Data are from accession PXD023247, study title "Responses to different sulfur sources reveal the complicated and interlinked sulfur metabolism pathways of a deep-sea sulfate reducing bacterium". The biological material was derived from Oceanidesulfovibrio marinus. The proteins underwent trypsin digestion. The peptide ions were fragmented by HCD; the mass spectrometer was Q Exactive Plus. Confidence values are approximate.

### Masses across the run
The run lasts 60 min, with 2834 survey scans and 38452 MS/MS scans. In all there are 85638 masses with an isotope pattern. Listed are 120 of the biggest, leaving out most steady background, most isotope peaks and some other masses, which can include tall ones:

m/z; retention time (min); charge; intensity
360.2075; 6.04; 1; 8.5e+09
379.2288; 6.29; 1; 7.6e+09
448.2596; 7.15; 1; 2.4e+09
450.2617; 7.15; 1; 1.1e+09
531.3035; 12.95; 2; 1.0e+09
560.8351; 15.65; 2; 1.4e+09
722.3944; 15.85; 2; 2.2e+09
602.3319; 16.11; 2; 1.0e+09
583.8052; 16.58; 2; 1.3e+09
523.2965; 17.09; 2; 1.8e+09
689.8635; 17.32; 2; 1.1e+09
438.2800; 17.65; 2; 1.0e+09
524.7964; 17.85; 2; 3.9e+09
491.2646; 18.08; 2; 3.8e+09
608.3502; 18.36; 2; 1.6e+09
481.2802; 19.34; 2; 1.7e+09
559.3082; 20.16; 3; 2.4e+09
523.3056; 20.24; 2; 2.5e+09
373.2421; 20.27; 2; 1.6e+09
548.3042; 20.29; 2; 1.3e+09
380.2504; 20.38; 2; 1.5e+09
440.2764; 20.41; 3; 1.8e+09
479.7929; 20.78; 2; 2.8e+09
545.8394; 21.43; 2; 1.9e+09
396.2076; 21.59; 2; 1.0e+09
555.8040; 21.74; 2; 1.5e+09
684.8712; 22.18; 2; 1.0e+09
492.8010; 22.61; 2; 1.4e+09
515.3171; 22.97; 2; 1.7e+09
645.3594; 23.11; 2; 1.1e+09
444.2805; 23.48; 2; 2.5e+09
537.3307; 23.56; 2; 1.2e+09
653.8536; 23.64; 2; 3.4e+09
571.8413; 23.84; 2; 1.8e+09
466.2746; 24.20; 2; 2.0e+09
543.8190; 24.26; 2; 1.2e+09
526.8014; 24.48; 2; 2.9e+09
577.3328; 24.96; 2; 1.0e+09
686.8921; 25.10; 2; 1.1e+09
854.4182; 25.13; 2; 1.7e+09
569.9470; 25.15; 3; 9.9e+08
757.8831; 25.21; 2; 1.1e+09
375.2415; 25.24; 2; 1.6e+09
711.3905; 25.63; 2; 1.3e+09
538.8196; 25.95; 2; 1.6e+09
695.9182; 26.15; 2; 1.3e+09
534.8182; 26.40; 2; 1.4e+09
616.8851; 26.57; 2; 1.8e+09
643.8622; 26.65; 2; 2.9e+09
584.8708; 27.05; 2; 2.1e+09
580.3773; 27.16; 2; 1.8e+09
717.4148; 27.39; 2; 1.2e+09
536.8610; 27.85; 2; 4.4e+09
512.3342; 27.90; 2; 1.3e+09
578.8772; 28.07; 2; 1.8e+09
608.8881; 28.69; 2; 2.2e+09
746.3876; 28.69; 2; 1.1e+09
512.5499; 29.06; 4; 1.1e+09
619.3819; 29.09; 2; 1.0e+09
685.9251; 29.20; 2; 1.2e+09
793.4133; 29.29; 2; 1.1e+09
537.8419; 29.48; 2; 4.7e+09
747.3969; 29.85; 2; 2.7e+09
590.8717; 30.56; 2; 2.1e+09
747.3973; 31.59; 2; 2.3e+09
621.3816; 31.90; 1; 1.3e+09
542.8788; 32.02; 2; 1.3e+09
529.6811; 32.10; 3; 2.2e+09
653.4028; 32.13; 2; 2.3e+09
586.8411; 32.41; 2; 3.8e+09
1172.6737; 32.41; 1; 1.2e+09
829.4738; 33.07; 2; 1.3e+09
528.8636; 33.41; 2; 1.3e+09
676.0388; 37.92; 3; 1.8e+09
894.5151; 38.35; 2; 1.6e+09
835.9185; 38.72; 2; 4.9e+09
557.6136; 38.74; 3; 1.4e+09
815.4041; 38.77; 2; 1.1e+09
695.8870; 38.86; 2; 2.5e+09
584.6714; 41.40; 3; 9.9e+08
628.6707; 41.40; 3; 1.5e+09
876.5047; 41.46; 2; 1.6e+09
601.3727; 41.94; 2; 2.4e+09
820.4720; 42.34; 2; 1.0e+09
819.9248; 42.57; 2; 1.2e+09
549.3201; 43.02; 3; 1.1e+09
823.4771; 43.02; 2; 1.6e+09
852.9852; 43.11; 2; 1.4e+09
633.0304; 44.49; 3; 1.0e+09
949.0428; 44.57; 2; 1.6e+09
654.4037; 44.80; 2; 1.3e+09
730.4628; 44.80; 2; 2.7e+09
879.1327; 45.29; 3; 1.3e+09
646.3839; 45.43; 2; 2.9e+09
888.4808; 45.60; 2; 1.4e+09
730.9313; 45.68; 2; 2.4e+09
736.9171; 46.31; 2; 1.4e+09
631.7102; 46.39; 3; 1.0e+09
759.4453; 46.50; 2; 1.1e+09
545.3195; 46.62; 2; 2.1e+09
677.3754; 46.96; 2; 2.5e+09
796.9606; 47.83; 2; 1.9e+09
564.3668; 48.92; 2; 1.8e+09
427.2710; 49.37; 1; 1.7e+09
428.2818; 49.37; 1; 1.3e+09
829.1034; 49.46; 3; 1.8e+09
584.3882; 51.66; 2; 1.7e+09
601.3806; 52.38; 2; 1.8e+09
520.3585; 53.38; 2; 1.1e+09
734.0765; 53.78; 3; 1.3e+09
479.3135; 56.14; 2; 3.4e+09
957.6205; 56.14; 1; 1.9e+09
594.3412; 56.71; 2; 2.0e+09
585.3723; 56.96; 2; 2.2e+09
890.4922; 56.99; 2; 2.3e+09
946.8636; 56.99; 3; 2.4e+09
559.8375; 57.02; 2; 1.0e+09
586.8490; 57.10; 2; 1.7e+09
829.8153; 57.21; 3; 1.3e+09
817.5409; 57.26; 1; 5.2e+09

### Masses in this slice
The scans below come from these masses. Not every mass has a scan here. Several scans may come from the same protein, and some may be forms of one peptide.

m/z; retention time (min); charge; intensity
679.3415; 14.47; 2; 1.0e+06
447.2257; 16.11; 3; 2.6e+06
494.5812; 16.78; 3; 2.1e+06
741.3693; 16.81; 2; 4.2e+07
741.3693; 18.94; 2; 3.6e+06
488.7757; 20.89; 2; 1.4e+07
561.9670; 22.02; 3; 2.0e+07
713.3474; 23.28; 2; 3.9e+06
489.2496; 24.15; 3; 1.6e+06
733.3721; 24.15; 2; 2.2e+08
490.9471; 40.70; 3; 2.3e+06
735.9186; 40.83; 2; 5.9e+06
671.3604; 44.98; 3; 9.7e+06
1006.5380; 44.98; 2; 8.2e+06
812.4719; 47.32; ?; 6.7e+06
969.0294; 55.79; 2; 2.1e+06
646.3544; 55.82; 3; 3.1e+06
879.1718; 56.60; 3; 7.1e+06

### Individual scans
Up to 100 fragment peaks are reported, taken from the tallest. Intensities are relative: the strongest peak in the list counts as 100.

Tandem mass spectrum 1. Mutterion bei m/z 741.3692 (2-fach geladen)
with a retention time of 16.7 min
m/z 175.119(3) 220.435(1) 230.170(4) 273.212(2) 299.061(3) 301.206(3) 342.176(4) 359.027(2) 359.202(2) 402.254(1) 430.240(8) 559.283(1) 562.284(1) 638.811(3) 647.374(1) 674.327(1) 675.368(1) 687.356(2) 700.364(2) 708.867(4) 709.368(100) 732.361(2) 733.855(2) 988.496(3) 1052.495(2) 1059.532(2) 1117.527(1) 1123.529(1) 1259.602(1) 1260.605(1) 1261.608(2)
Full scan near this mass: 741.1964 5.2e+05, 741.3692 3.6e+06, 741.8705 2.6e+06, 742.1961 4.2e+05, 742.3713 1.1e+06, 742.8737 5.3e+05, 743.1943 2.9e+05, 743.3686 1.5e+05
Fragment matches: 709.368 -> p-CH4SO++, 430.240 -> y4, 342.176 -> y3-NH3, 230.170 -> intact tag, 301.206 -> b1, 175.119 -> y1, 988.496 -> b7-CH4SO, 732.361 -> p-H2O++, 359.202 -> y3, 1052.495 -> b7, 1059.532 -> b8-CH4SO, 273.212 -> a1, 1117.527 -> y10-CH4SO, 647.374 -> a4, 1123.529 -> b8, 402.254 -> b2, 562.284 -> b3, 675.368 -> b4, 559.283 -> y5
Suggested sequence: (tmt)-ATC(cam)LM(ox)TEAPSR, probability 0.99

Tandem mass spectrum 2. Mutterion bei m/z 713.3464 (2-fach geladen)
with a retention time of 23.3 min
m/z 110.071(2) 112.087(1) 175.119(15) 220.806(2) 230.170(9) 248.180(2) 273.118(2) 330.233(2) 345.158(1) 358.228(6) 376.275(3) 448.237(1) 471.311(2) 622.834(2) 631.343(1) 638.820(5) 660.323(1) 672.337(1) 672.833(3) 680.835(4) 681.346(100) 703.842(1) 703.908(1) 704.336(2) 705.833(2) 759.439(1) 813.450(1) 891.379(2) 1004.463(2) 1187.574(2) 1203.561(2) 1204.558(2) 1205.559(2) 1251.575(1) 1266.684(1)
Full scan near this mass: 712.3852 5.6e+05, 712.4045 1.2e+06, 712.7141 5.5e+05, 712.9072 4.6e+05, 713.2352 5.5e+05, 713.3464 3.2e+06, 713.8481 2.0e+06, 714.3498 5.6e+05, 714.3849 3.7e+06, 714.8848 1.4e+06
Fragment matches: 681.346 -> p-CH4SO++, 175.119 -> y1, 230.170 -> intact tag, 358.228 -> b1, 1187.574 -> b9-CH4SO, 704.336 -> p-H2O++, 471.311 -> b2, 1004.463 -> y9-CH4SO, 273.118 -> y2-NH3, 330.233 -> a1, 891.379 -> y8-CH4SO, 631.343 -> b3, 1251.575 -> b9, 112.087 -> immonium R-NH3, 813.450 -> b5-CH4SO
Suggested sequence: (tmt)-QLC(cam)M(ox)VAGMDR, probability 0.60 / (tmt)-QLC(cam)MVAGM(ox)DR, probability 0.25
Same sequence; the site is what is uncertain.

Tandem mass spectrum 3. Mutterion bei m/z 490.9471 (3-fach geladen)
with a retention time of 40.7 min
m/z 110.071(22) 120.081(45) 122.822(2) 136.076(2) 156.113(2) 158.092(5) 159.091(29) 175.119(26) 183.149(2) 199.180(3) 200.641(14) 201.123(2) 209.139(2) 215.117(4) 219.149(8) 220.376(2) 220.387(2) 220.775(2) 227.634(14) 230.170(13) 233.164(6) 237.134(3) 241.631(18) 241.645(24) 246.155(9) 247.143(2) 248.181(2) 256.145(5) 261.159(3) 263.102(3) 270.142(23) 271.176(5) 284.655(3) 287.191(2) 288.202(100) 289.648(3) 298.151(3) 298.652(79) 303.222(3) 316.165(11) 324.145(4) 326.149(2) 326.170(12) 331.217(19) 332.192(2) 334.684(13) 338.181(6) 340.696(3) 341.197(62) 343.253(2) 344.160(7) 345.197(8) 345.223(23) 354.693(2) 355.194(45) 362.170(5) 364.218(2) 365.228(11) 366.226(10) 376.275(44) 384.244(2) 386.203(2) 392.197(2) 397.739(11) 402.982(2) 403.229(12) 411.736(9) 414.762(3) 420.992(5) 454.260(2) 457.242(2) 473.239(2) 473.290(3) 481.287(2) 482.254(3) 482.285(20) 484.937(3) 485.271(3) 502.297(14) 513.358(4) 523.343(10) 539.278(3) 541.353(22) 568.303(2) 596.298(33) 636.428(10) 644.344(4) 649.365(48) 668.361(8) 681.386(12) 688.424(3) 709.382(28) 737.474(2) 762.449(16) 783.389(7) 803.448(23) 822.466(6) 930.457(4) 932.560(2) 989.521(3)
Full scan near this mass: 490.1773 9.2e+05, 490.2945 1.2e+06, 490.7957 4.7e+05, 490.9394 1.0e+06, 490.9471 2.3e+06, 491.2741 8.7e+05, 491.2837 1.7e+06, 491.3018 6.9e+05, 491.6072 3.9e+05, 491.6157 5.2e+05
Fragment matches: 288.202 -> y2, 298.652 -> b4++, 649.365 -> y5, 120.081 -> immonium F, 355.194 -> b5++, 596.298 -> b4, 709.382 -> b5, 175.119 -> y1, 270.142 -> b3++, 110.071 -> immonium H, 241.631 -> b2++, 762.449 -> y6, 502.297 -> y4, 230.170 -> intact tag, 681.386 -> a5, 403.229 -> y3, 411.736 -> b6++, 219.149 -> FV-CO internal, 345.197 -> b1, 233.164 -> IF-CO internal, 822.466 -> b6, 158.092 -> y1-NH3, 271.176 -> y2-NH3, 362.170 -> FVD internal, 482.254 -> b2, 539.278 -> b3, 261.159 -> IF internal, 485.271 -> b7++, 289.648 -> b4-H2O++, 484.937 -> p-H2O+++, 932.560 -> y8, 568.303 -> a4, 386.203 -> y3-NH3, 247.143 -> FV internal, 454.260 -> a2
Suggested sequence: (tmt)-DHGGLIFVDLR, probability 0.99

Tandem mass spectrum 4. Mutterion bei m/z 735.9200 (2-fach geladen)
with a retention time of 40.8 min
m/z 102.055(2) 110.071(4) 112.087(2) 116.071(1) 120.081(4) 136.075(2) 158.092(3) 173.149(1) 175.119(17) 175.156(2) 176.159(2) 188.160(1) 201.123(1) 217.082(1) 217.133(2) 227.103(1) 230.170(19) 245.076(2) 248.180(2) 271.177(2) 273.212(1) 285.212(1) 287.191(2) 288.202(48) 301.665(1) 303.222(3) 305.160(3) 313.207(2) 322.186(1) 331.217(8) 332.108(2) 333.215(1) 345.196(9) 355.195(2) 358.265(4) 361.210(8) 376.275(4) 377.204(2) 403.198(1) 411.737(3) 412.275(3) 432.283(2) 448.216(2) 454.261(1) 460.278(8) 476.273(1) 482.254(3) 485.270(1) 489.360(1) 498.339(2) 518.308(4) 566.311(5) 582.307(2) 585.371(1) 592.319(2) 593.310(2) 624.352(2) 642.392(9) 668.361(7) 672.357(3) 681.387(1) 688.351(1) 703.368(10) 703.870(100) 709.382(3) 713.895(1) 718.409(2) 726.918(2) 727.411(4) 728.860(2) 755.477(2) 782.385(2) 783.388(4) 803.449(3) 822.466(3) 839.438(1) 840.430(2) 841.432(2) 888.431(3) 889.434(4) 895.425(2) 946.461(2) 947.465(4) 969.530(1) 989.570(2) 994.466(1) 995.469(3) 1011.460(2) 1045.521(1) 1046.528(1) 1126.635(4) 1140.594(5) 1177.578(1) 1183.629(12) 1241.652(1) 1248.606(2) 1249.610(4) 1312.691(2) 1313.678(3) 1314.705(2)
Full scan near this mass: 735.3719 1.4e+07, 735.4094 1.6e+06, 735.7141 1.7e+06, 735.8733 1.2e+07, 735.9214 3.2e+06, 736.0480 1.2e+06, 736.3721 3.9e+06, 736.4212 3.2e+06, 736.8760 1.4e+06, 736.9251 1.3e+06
Same neutral mass as scan 3, in a different charge state and at about the same time. The peaks in common include that scan's b2, b5, b5++, b6, b6++, b7++, y1 and y2.
Fragment matches: 288.202 -> y2, 230.170 -> intact tag, 175.119 -> y1, 1183.629 -> b9, 345.196 -> b1, 120.081 -> immonium F, 1126.635 -> y10, 110.071 -> immonium H, 822.466 -> b6, 482.254 -> b2, 411.737 -> b6++, 709.382 -> b5, 158.092 -> y1-NH3, 271.177 -> y2-NH3, 592.319 -> b9++, 112.087 -> immonium R-NH3, 355.195 -> b5++, 989.570 -> y9, 485.270 -> b7++, 969.530 -> b7, 681.387 -> a5, 454.261 -> a2
Suggested sequence: (tmt)-DHGGLIFVDLR, probability 0.99

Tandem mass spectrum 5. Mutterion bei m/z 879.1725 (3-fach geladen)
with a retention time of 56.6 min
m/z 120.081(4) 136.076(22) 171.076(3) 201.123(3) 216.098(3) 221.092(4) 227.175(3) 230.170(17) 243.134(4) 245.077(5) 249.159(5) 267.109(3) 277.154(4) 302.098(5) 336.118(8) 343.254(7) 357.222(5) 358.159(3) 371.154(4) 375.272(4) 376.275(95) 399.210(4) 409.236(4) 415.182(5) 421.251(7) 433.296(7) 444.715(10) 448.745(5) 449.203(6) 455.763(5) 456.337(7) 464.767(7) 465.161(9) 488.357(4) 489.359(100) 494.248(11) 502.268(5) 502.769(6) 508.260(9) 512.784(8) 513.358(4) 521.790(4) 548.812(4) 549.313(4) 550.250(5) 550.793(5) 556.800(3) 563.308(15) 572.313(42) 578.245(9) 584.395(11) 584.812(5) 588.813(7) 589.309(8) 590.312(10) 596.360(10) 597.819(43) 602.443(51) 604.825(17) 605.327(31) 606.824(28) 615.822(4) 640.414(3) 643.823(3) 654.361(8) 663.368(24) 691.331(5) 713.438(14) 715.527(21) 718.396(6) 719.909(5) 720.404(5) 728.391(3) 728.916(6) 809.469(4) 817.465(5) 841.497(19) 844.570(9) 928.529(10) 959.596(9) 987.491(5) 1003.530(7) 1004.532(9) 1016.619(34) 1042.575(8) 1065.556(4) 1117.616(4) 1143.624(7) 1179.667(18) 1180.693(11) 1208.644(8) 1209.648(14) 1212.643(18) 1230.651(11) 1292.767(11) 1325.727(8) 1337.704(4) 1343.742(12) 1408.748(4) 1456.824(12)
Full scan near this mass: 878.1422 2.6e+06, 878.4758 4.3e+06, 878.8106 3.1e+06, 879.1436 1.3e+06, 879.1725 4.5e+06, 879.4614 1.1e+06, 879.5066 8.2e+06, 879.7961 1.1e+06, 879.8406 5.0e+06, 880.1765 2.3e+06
Fragment matches: 489.359 -> y2, 376.275 -> y1, 602.443 -> y3, 1016.619 -> y7, 136.076 -> immonium Y, 715.527 -> y4, 841.497 -> b6, 1212.643 -> b10-H2O, 230.170 -> intact tag, 713.438 -> b5, 1343.742 -> b11, 1456.824 -> b12, 1230.651 -> b10, 584.395 -> b4, 1292.767 -> y9, 928.529 -> b7, 959.596 -> y6, 465.161 -> YGDE internal, 844.570 -> y5, 1042.575 -> b8, 336.118 -> YGD internal, 1325.727 -> b11-H2O, 456.337 -> b2, 343.254 -> b1, 1143.624 -> b9, 449.203 -> LYGD internal, 302.098 -> GDE internal, 415.182 -> GDEL internal, 245.077 -> DE internal, 249.159 -> LY-CO internal, 513.358 -> b3, 277.154 -> LY internal, 221.092 -> YG internal, 243.134 -> EL internal, 227.175 -> IL internal, 201.123 -> SI internal, 358.159 -> DEL internal, 216.098 -> QS internal
Suggested sequence: (tmt)-LLGAEQSNTSILYGDELILK(tmt), probability 0.99
Likely also present: (tmt)-HDFVC(cam)VIEGGLPTGDGGVYGK(tmt), 3+, precursor 879.13. Ions: 433.296 -> y2, 596.360 -> y3, 728.391 -> b4, 809.469 -> y6, 987.491 -> b6

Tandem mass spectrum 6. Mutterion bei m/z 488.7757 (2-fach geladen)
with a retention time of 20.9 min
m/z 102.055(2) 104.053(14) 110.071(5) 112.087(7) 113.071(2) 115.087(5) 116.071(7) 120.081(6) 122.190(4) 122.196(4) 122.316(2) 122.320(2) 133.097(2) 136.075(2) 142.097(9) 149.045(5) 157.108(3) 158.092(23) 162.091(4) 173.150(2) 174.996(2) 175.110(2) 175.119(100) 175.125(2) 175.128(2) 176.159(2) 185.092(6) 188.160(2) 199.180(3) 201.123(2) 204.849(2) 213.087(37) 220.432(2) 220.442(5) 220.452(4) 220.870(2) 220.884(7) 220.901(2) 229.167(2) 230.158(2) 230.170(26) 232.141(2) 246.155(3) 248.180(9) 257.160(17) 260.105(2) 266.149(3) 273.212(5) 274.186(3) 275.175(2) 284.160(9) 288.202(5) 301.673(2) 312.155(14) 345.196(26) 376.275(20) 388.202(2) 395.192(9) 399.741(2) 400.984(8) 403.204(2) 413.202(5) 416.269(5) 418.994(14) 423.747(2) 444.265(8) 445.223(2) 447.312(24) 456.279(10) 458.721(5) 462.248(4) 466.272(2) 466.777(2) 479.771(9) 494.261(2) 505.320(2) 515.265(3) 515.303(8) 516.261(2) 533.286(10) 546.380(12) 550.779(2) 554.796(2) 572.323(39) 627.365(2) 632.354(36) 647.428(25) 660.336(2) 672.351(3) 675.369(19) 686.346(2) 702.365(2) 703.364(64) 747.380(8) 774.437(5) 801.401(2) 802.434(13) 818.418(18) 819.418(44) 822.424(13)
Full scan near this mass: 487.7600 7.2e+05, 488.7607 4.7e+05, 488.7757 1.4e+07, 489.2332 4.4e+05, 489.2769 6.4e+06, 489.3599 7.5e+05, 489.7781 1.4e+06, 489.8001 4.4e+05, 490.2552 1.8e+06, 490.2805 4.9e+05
Fragment matches: 175.119 -> y1, 703.364 -> b5, 572.323 -> b4, 632.354 -> y6, 345.196 -> b1, 230.170 -> intact tag, 158.092 -> y1-NH3, 675.369 -> a5, 257.160 -> y2-NH3, 104.053 -> immonium M, 802.434 -> b6, 533.286 -> y5, 479.771 -> p-H2O++, 515.303 -> b3, 444.265 -> b2, 112.087 -> immonium R-NH3, 416.269 -> a2, 774.437 -> a6, 462.248 -> y4, 274.186 -> y2, 157.108 -> y1-H2O, 516.261 -> y5-NH3, 445.223 -> y4-NH3, 388.202 -> y3-NH3, 260.105 -> AGM internal
Suggested sequence: (tmt)-DVAGMVR, probability 0.99

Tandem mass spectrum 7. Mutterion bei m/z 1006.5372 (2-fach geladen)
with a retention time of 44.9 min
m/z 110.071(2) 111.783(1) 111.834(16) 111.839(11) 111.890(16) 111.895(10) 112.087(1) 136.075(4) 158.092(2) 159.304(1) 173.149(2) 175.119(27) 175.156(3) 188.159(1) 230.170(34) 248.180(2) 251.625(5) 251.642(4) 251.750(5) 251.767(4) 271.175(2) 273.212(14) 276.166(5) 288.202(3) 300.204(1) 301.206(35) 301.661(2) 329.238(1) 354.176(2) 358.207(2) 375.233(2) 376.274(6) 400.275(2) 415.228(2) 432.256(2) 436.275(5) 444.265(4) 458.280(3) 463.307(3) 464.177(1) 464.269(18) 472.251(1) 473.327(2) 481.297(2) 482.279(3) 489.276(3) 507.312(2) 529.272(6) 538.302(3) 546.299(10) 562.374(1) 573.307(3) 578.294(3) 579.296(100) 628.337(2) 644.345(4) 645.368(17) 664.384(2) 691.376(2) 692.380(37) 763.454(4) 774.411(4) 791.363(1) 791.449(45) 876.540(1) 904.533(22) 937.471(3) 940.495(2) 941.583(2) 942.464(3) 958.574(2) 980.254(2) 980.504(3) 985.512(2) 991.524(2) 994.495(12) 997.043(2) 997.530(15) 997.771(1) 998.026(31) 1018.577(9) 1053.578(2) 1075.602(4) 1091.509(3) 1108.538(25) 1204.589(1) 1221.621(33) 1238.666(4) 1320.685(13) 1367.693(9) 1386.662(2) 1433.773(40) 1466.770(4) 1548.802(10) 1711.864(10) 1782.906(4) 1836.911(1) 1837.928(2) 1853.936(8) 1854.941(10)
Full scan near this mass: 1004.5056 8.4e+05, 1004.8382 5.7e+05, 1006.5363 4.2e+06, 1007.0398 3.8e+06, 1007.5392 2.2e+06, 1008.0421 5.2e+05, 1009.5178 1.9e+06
Fragment matches: 579.296 -> b3, 791.449 -> b5, 1433.773 -> y14, 692.380 -> b4, 301.206 -> b1, 230.170 -> intact tag, 1221.621 -> y12, 998.026 -> p-NH3++, 175.119 -> y1, 1108.538 -> y11, 904.533 -> b6, 464.269 -> b2, 645.368 -> y7, 997.530 -> p-H2O++, 273.212 -> a1, 1320.685 -> y13, 994.495 -> y10, 1548.802 -> y15, 1711.864 -> y16, 546.299 -> y6, 1367.693 -> b10, 1018.577 -> b7, 529.272 -> y6-NH3, 436.275 -> a2, 136.075 -> immonium Y, 1238.666 -> b9, 763.454 -> a5, 1466.770 -> b11, 774.411 -> y8, 1075.602 -> b8, 937.471 -> y9, 1091.509 -> y11-NH3, 288.202 -> y2, 489.276 -> y5, 271.175 -> y2-NH3, 628.337 -> y7-NH3, 432.256 -> y4, 415.228 -> y4-NH3, 358.207 -> y3-NH3, 158.092 -> y1-NH3, 664.384 -> a4, 375.233 -> y3, 472.251 -> y5-NH3, 464.177 -> NGYE internal, 876.540 -> a6, 1204.589 -> y12-NH3, 112.087 -> immonium R-NH3
Suggested sequence: (tmt)-AYDLVINGYEVGGGSIR, probability 0.99

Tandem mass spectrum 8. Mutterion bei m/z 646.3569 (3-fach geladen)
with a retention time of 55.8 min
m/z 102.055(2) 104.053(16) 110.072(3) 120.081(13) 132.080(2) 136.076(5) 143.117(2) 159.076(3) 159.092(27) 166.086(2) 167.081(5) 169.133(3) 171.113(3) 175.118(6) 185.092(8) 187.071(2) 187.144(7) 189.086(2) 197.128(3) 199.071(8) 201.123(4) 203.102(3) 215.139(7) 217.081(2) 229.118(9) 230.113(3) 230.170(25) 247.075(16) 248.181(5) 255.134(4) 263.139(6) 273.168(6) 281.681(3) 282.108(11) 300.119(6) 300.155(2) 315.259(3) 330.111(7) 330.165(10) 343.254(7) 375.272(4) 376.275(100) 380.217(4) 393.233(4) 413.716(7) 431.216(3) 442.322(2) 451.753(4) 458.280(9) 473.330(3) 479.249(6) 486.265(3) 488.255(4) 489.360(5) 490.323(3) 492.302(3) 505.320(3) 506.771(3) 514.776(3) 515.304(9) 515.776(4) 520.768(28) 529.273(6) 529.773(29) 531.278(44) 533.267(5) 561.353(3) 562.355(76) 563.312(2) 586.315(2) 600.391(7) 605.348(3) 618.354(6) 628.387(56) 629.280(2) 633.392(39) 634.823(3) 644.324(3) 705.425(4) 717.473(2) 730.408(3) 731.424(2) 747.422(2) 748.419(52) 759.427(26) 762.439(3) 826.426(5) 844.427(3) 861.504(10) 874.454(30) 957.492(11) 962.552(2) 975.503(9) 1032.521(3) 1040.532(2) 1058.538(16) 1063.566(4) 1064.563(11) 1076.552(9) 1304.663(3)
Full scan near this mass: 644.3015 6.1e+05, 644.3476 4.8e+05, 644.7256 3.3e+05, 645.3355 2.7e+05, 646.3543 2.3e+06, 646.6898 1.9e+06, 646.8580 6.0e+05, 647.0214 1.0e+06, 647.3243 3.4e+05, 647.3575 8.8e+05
Fragment matches: 376.275 -> y1, 562.355 -> y2, 628.387 -> b4, 748.419 -> y4, 633.392 -> y3, 874.454 -> b6, 159.092 -> immonium W, 759.427 -> b5, 230.170 -> intact tag, 104.053 -> immonium M, 1058.538 -> b8-H2O, 247.075 -> MD internal, 957.492 -> b7-H2O, 861.504 -> y5, 330.165 -> TLD internal, 1076.552 -> b8, 229.118 -> LD internal, 458.280 -> b2, 975.503 -> b7, 515.304 -> b3, 185.092 -> TT-H2O internal, 199.071 -> DT-H2O internal, 187.144 -> TL-CO internal, 215.139 -> TL internal, 343.254 -> b1, 600.391 -> a4, 273.168 -> y2-NH3++, 201.123 -> LD-CO internal, 431.216 -> DTTL internal, 1304.663 -> b10, 281.681 -> y2++, 159.076 -> DA-CO internal, 171.113 -> GI internal, 730.408 -> y4-H2O, 203.102 -> TT internal, 315.259 -> a1, 197.128 -> TL-H2O internal, 962.552 -> y6, 300.155 -> LDA internal, 143.117 -> GI-CO internal, 189.086 -> DT-CO internal, 217.081 -> DT internal, 187.071 -> DA internal
Suggested sequence: (tmt)-LDGIMDTTLDAWK(tmt), probability 0.99

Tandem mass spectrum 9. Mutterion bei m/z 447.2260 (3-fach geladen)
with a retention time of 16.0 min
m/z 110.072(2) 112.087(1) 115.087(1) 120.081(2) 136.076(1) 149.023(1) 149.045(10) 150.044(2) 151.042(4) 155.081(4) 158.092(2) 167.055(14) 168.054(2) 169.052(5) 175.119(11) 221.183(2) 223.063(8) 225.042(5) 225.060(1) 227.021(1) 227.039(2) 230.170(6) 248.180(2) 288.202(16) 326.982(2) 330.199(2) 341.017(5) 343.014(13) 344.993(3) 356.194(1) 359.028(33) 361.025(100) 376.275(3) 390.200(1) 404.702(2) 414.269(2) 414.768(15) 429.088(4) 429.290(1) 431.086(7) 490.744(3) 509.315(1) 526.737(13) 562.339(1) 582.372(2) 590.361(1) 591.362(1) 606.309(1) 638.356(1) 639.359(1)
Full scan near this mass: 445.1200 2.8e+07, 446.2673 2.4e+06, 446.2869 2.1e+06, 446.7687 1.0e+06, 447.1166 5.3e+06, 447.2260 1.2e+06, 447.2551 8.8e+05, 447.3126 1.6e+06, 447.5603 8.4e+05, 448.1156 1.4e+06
Fragment matches: 288.202 -> y2, 526.737 -> b6++, 175.119 -> y1, 230.170 -> intact tag, 158.092 -> y1-NH3, 120.081 -> immonium F, 404.702 -> b4++, 390.200 -> b1, 112.087 -> immonium R-NH3
Suggested sequence: (tmt)-C(cam)FRDEDLR, probability 0.90

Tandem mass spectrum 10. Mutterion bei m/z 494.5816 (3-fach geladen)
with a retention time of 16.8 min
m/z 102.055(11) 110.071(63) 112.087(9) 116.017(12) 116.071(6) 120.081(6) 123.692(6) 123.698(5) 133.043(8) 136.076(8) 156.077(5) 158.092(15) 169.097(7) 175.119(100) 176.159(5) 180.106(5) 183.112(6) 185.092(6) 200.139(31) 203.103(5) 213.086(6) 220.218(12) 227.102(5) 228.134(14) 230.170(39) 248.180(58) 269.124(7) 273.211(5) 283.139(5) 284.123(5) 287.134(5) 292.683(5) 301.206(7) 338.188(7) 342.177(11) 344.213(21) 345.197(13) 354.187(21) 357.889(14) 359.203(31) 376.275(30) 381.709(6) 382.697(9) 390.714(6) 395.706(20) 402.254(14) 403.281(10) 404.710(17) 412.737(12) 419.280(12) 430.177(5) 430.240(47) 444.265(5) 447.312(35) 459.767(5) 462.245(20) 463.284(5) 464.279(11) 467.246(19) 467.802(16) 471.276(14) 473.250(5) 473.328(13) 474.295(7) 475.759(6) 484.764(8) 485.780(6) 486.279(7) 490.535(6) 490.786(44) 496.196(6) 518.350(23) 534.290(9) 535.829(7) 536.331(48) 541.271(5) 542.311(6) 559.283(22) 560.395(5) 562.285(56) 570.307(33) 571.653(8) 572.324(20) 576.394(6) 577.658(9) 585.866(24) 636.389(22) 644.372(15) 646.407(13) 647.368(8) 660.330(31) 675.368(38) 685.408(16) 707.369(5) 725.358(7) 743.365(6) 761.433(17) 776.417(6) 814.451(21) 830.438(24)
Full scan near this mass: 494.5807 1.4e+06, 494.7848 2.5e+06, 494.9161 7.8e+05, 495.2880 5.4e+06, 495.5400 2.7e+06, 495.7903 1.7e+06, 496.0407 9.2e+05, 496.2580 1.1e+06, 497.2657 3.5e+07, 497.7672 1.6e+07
Same neutral mass as scan 1, at another charge and at about the same time. The peaks in common include scan 1's b1, b2, b3, b4, y1, y3, y4 and y5.
Fragment matches: 175.119 -> y1, 562.285 -> b3, 430.240 -> y4, 230.170 -> intact tag, 675.368 -> b4, 359.203 -> y3, 660.330 -> y6, 559.283 -> y5, 158.092 -> y1-NH3, 402.254 -> b2, 342.177 -> y3-NH3, 102.055 -> immonium E, 112.087 -> immonium R-NH3, 534.290 -> a3, 133.043 -> immonium C(cam), 301.206 -> b1, 743.365 -> y7-CH4SO, 273.211 -> a1, 180.106 -> y3++, 541.271 -> y5-H2O, 473.250 -> p-CH4SO+++
Suggested sequence: (tmt)-ATC(cam)LM(ox)TEAPSR, probability 0.99

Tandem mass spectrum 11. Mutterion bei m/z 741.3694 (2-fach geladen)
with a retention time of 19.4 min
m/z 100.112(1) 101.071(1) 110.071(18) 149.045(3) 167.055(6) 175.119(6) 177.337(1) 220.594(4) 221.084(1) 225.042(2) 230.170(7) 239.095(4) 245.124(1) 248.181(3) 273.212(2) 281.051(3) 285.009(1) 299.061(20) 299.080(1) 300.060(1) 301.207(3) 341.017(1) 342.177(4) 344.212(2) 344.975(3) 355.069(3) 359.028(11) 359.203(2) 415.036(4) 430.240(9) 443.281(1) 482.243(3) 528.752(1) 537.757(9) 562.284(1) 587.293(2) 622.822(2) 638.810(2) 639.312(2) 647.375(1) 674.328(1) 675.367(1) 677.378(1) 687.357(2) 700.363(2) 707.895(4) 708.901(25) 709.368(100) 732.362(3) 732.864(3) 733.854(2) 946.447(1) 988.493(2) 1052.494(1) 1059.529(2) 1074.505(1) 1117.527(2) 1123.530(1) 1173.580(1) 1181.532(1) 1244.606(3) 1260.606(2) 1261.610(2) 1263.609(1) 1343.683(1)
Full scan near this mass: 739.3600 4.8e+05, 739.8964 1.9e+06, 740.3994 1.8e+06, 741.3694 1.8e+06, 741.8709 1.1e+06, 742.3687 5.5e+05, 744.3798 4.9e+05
Same precursor as scan 1, but 3 min later. The peaks in common include that scan's b1, b3, b4, b7, b8, y1, y3 and y4.
Fragment matches: 709.368 -> p-CH4SO++, 430.240 -> y4, 230.170 -> intact tag, 175.119 -> y1, 342.177 -> y3-NH3, 301.207 -> b1, 732.864 -> p-H2O++ M+1, 732.362 -> p-H2O++, 1117.527 -> y10-CH4SO, 988.493 -> b7-CH4SO, 1059.529 -> b8-CH4SO, 273.212 -> a1, 359.203 -> y3, 675.367 -> b4, 1052.494 -> b7, 562.284 -> b3, 1123.530 -> b8, 647.375 -> a4, 245.124 -> y2-NH3, 1181.532 -> y10
Suggested sequence: (tmt)-ATC(cam)LM(ox)TEAPSR, probability 0.90

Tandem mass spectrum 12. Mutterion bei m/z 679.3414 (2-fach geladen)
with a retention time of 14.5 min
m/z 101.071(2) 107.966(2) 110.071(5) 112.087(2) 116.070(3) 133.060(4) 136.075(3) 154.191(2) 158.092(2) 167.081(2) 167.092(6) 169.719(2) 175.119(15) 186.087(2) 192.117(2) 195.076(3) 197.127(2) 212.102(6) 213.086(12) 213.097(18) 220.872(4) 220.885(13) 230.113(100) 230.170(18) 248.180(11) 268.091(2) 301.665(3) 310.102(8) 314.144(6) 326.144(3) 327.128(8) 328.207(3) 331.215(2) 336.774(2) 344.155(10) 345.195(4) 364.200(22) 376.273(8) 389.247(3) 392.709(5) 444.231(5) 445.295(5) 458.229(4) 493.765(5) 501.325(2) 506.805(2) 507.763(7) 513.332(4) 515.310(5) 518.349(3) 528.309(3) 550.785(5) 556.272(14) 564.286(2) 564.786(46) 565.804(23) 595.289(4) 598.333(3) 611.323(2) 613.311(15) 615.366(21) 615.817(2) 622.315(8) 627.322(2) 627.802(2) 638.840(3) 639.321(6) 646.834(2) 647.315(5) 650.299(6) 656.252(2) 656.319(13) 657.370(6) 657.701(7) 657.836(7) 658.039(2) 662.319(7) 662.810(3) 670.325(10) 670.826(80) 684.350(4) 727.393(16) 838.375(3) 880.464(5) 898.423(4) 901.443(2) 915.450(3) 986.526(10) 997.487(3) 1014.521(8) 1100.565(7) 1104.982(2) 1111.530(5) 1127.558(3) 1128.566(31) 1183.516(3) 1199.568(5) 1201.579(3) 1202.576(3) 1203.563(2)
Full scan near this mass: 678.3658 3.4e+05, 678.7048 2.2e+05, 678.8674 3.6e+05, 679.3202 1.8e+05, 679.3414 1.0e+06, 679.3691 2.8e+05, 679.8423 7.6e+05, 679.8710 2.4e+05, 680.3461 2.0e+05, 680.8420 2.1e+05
Fragment matches: 230.113 -> y2, 670.826 -> p-NH3++, 564.786 -> b8++, 1128.566 -> b8, 230.170 -> intact tag, 727.393 -> b4, 613.311 -> b9++, 556.272 -> b8-NH3++, 213.086 -> y2-NH3, 344.155 -> y3, 986.526 -> a7, 670.325 -> p-H2O++, 1014.521 -> b7, 327.128 -> y3-NH3, 507.763 -> b7++, 1100.565 -> a8, 212.102 -> y2-H2O, 1111.530 -> b8-NH3, 392.709 -> b5++, 515.310 -> b2, 458.229 -> b6++, 133.060 -> y1, 898.423 -> b6-NH3, 915.450 -> b6, 997.487 -> b7-NH3, 326.144 -> y3-H2O, 331.215 -> a1, 112.087 -> immonium R-NH3
Suggested sequence: (tmt)-ERPDGMVNPN, probability 0.95

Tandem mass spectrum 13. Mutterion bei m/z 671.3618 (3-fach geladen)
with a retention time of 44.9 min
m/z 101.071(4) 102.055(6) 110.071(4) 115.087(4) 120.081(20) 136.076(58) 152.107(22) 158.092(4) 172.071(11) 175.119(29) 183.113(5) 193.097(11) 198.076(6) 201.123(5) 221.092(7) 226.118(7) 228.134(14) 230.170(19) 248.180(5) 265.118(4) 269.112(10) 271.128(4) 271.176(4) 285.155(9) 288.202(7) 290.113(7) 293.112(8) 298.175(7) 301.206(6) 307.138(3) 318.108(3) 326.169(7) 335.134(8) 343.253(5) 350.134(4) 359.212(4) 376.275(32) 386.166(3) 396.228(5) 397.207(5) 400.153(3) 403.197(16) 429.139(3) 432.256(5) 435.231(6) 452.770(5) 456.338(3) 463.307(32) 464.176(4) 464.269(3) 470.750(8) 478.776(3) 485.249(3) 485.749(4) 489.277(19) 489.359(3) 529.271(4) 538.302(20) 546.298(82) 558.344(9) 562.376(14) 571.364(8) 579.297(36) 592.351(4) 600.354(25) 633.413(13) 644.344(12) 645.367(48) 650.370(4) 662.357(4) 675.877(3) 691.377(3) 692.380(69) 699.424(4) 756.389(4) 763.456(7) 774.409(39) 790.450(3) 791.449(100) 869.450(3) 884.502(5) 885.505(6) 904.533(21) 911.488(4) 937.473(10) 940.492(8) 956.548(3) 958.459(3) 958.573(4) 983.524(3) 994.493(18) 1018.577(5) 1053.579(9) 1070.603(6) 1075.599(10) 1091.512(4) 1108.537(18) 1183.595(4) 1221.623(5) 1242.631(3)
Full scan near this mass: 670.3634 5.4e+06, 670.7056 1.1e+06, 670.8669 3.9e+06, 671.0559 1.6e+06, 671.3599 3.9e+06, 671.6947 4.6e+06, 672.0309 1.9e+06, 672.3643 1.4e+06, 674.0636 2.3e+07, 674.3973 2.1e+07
The same neutral mass as scan 7, in a different charge state and at about the same time. Shared peaks include scan 7's y5, y6, y7, y8, y9, y10, y11 and y12.
Fragment matches: 791.449 -> b5, 546.298 -> y6, 692.380 -> b4, 136.076 -> immonium Y, 645.367 -> y7, 774.409 -> y8, 579.297 -> b3, 175.119 -> y1, 904.533 -> b6, 489.277 -> y5, 230.170 -> intact tag, 994.493 -> y10, 1108.537 -> y11, 228.134 -> IN internal, 172.071 -> NG internal, 193.097 -> GY-CO internal, 937.473 -> y9, 1075.599 -> b8, 285.155 -> ING internal, 293.112 -> YE internal, 335.134 -> NGY internal, 221.092 -> GY internal, 288.202 -> y2, 763.456 -> a5, 301.206 -> b1, 102.055 -> immonium E, 183.113 -> SI-H2O internal, 1018.577 -> b7, 432.256 -> y4, 1221.623 -> y12, 201.123 -> SI internal, 1091.512 -> y11-NH3, 271.176 -> y2-NH3, 158.092 -> y1-NH3, 265.118 -> YE-CO internal, 350.134 -> GYE internal, 464.176 -> NGYE internal, 529.271 -> y6-NH3, 464.269 -> b2
Suggested sequence: (tmt)-AYDLVINGYEVGGGSIR, probability 0.99

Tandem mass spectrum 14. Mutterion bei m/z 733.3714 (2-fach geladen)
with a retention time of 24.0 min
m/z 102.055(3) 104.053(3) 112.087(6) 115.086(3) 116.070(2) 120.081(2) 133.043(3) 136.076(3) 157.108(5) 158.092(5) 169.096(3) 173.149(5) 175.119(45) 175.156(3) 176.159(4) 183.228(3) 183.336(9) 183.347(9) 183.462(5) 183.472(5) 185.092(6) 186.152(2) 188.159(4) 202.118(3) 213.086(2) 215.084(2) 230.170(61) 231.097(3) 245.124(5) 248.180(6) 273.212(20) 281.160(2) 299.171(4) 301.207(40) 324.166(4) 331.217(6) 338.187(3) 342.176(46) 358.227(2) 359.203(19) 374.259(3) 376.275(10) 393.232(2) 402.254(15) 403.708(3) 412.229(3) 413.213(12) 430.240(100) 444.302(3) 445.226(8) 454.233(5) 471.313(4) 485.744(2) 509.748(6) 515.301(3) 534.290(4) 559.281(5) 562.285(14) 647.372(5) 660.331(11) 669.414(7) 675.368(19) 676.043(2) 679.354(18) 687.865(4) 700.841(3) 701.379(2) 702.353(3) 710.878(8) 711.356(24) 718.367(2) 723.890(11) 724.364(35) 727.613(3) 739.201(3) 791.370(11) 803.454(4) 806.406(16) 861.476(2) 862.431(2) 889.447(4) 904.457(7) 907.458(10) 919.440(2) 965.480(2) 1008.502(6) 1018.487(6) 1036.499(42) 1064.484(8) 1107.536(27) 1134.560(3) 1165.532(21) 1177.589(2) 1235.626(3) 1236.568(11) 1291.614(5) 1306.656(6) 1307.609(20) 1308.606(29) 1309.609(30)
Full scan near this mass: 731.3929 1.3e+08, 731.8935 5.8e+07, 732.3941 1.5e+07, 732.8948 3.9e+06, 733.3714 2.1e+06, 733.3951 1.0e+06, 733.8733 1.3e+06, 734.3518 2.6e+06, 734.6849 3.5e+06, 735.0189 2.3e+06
Against scan 10, the neutral mass is about 15.99 Da lighter. Shared peaks include scan 10's b2, b3, b4, y1, y3, y4, y5 and y6.
Fragment matches: 430.240 -> y4, 230.170 -> intact tag, 342.176 -> y3-NH3, 175.119 -> y1, 1036.499 -> b7, 301.207 -> b1, 724.364 -> p-H2O++, 1107.536 -> b8, 1165.532 -> y10, 273.212 -> a1, 359.203 -> y3, 675.368 -> b4, 806.406 -> b5, 402.254 -> b2, 562.285 -> b3, 413.213 -> y4-NH3, 791.370 -> y7, 660.331 -> y6, 907.458 -> b6, 1064.484 -> y9, 904.457 -> y8, 112.087 -> immonium R-NH3, 1018.487 -> b7-H2O, 185.092 -> PS internal, 1008.502 -> a7, 245.124 -> y2-NH3, 158.092 -> y1-NH3, 1291.614 -> b10, 559.281 -> y5, 157.108 -> y1-H2O, 647.372 -> a4, 889.447 -> b6-H2O, 534.290 -> a3, 374.259 -> a2, 133.043 -> immonium C(cam), 104.053 -> immonium M, 102.055 -> immonium E, 231.097 -> TE internal, 169.096 -> AP internal, 412.229 -> y4-H2O, 213.086 -> TE-H2O internal
Suggested sequence: (tmt)-ATC(cam)LMTEAPSR, probability 0.99

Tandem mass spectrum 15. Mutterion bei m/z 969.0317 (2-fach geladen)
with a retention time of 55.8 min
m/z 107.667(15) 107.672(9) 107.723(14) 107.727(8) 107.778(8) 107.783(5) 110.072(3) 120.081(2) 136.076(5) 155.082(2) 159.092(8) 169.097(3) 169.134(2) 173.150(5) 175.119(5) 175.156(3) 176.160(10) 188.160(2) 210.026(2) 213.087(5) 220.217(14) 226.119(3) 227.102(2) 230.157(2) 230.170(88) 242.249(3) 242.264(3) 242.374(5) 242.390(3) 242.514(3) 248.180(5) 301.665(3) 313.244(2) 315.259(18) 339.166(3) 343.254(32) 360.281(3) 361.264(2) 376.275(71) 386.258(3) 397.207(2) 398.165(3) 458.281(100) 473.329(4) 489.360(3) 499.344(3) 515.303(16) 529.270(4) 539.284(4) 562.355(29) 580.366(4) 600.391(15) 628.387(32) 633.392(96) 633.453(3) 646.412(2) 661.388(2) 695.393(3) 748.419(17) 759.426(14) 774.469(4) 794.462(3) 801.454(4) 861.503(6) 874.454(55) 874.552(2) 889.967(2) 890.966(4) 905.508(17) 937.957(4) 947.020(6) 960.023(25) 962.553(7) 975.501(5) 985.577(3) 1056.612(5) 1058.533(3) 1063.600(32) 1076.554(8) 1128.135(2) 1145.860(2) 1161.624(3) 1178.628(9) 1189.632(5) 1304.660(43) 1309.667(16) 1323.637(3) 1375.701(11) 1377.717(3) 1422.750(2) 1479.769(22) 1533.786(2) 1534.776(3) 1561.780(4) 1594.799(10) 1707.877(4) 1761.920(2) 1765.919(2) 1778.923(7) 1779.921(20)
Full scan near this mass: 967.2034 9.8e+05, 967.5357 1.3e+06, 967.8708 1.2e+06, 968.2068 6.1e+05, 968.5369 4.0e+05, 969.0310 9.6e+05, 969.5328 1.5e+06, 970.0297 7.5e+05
Same neutral mass as scan 8, at another charge and at about the same time. Shared peaks include scan 8's b8, b10, y1, y2, y3, y4, y5 and y6.
Fragment matches: 458.281 -> b2, 633.392 -> y3, 230.170 -> intact tag, 376.275 -> y1, 874.454 -> b6, 1304.660 -> b10, 343.254 -> b1, 628.387 -> b4, 1063.600 -> y7, 562.355 -> y2, 960.023 -> p-H2O++, 1479.769 -> y11, 315.259 -> a1, 748.419 -> y4, 515.303 -> b3, 1309.667 -> y9, 600.391 -> a4, 759.426 -> b5, 1375.701 -> b11, 1594.799 -> y12, 1178.628 -> y8, 1076.554 -> b8, 159.092 -> immonium W, 962.553 -> y6, 861.503 -> y5, 1189.632 -> b9, 975.501 -> b7, 1561.780 -> b12, 1058.533 -> b8-H2O, 1422.750 -> y10, 1533.786 -> a12
Suggested sequence: (tmt)-LDGIMDTTLDAWK(tmt), probability 0.99

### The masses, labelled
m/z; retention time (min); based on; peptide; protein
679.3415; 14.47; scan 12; (tmt)-ERPDGMVNPN; aspS
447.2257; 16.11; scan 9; (tmt)-C(cam)FRDEDLR; aspS
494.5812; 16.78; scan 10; (tmt)-ATC(cam)LM(ox)TEAPSR; aspS
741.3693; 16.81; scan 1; (tmt)-ATC(cam)LM(ox)TEAPSR; aspS
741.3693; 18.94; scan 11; (tmt)-ATC(cam)LM(ox)TEAPSR; aspS
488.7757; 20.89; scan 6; (tmt)-DVAGMVR; treS
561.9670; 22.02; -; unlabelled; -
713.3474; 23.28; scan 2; (tmt)-QLC(cam)M(ox)VAGMDR (site uncertain); aspS
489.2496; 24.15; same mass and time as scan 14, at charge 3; (tmt)-ATC(cam)LMTEAPSR; aspS
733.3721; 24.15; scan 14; (tmt)-ATC(cam)LMTEAPSR; aspS
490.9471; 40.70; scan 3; (tmt)-DHGGLIFVDLR; aspS
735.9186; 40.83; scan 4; (tmt)-DHGGLIFVDLR; aspS
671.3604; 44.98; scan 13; (tmt)-AYDLVINGYEVGGGSIR; aspS
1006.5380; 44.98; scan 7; (tmt)-AYDLVINGYEVGGGSIR; aspS
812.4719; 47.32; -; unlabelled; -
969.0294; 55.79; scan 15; (tmt)-LDGIMDTTLDAWK(tmt); treS
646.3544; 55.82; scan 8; (tmt)-LDGIMDTTLDAWK(tmt); treS
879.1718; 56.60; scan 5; (tmt)-LLGAEQSNTSILYGDELILK(tmt); treS

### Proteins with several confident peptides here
- Scans 1, 2, 3, 4, 7, 9, 10, 11, 12, 13 and 14: 6 peptides of Aspartate--tRNA(Asp/Asn) ligase (aspS, A0A6P1ZJT6). These scans cover residues 56-66, 105-114, 229-238, 245-252, 495-511 and 582-592 of its 613 residues.
- Scans 5, 6, 8 and 15: 3 peptides of Maltokinase (treS, A0A6P1ZFK0). These scans cover residues 743-762, 957-969 and 1013-1019 of its 1118 residues.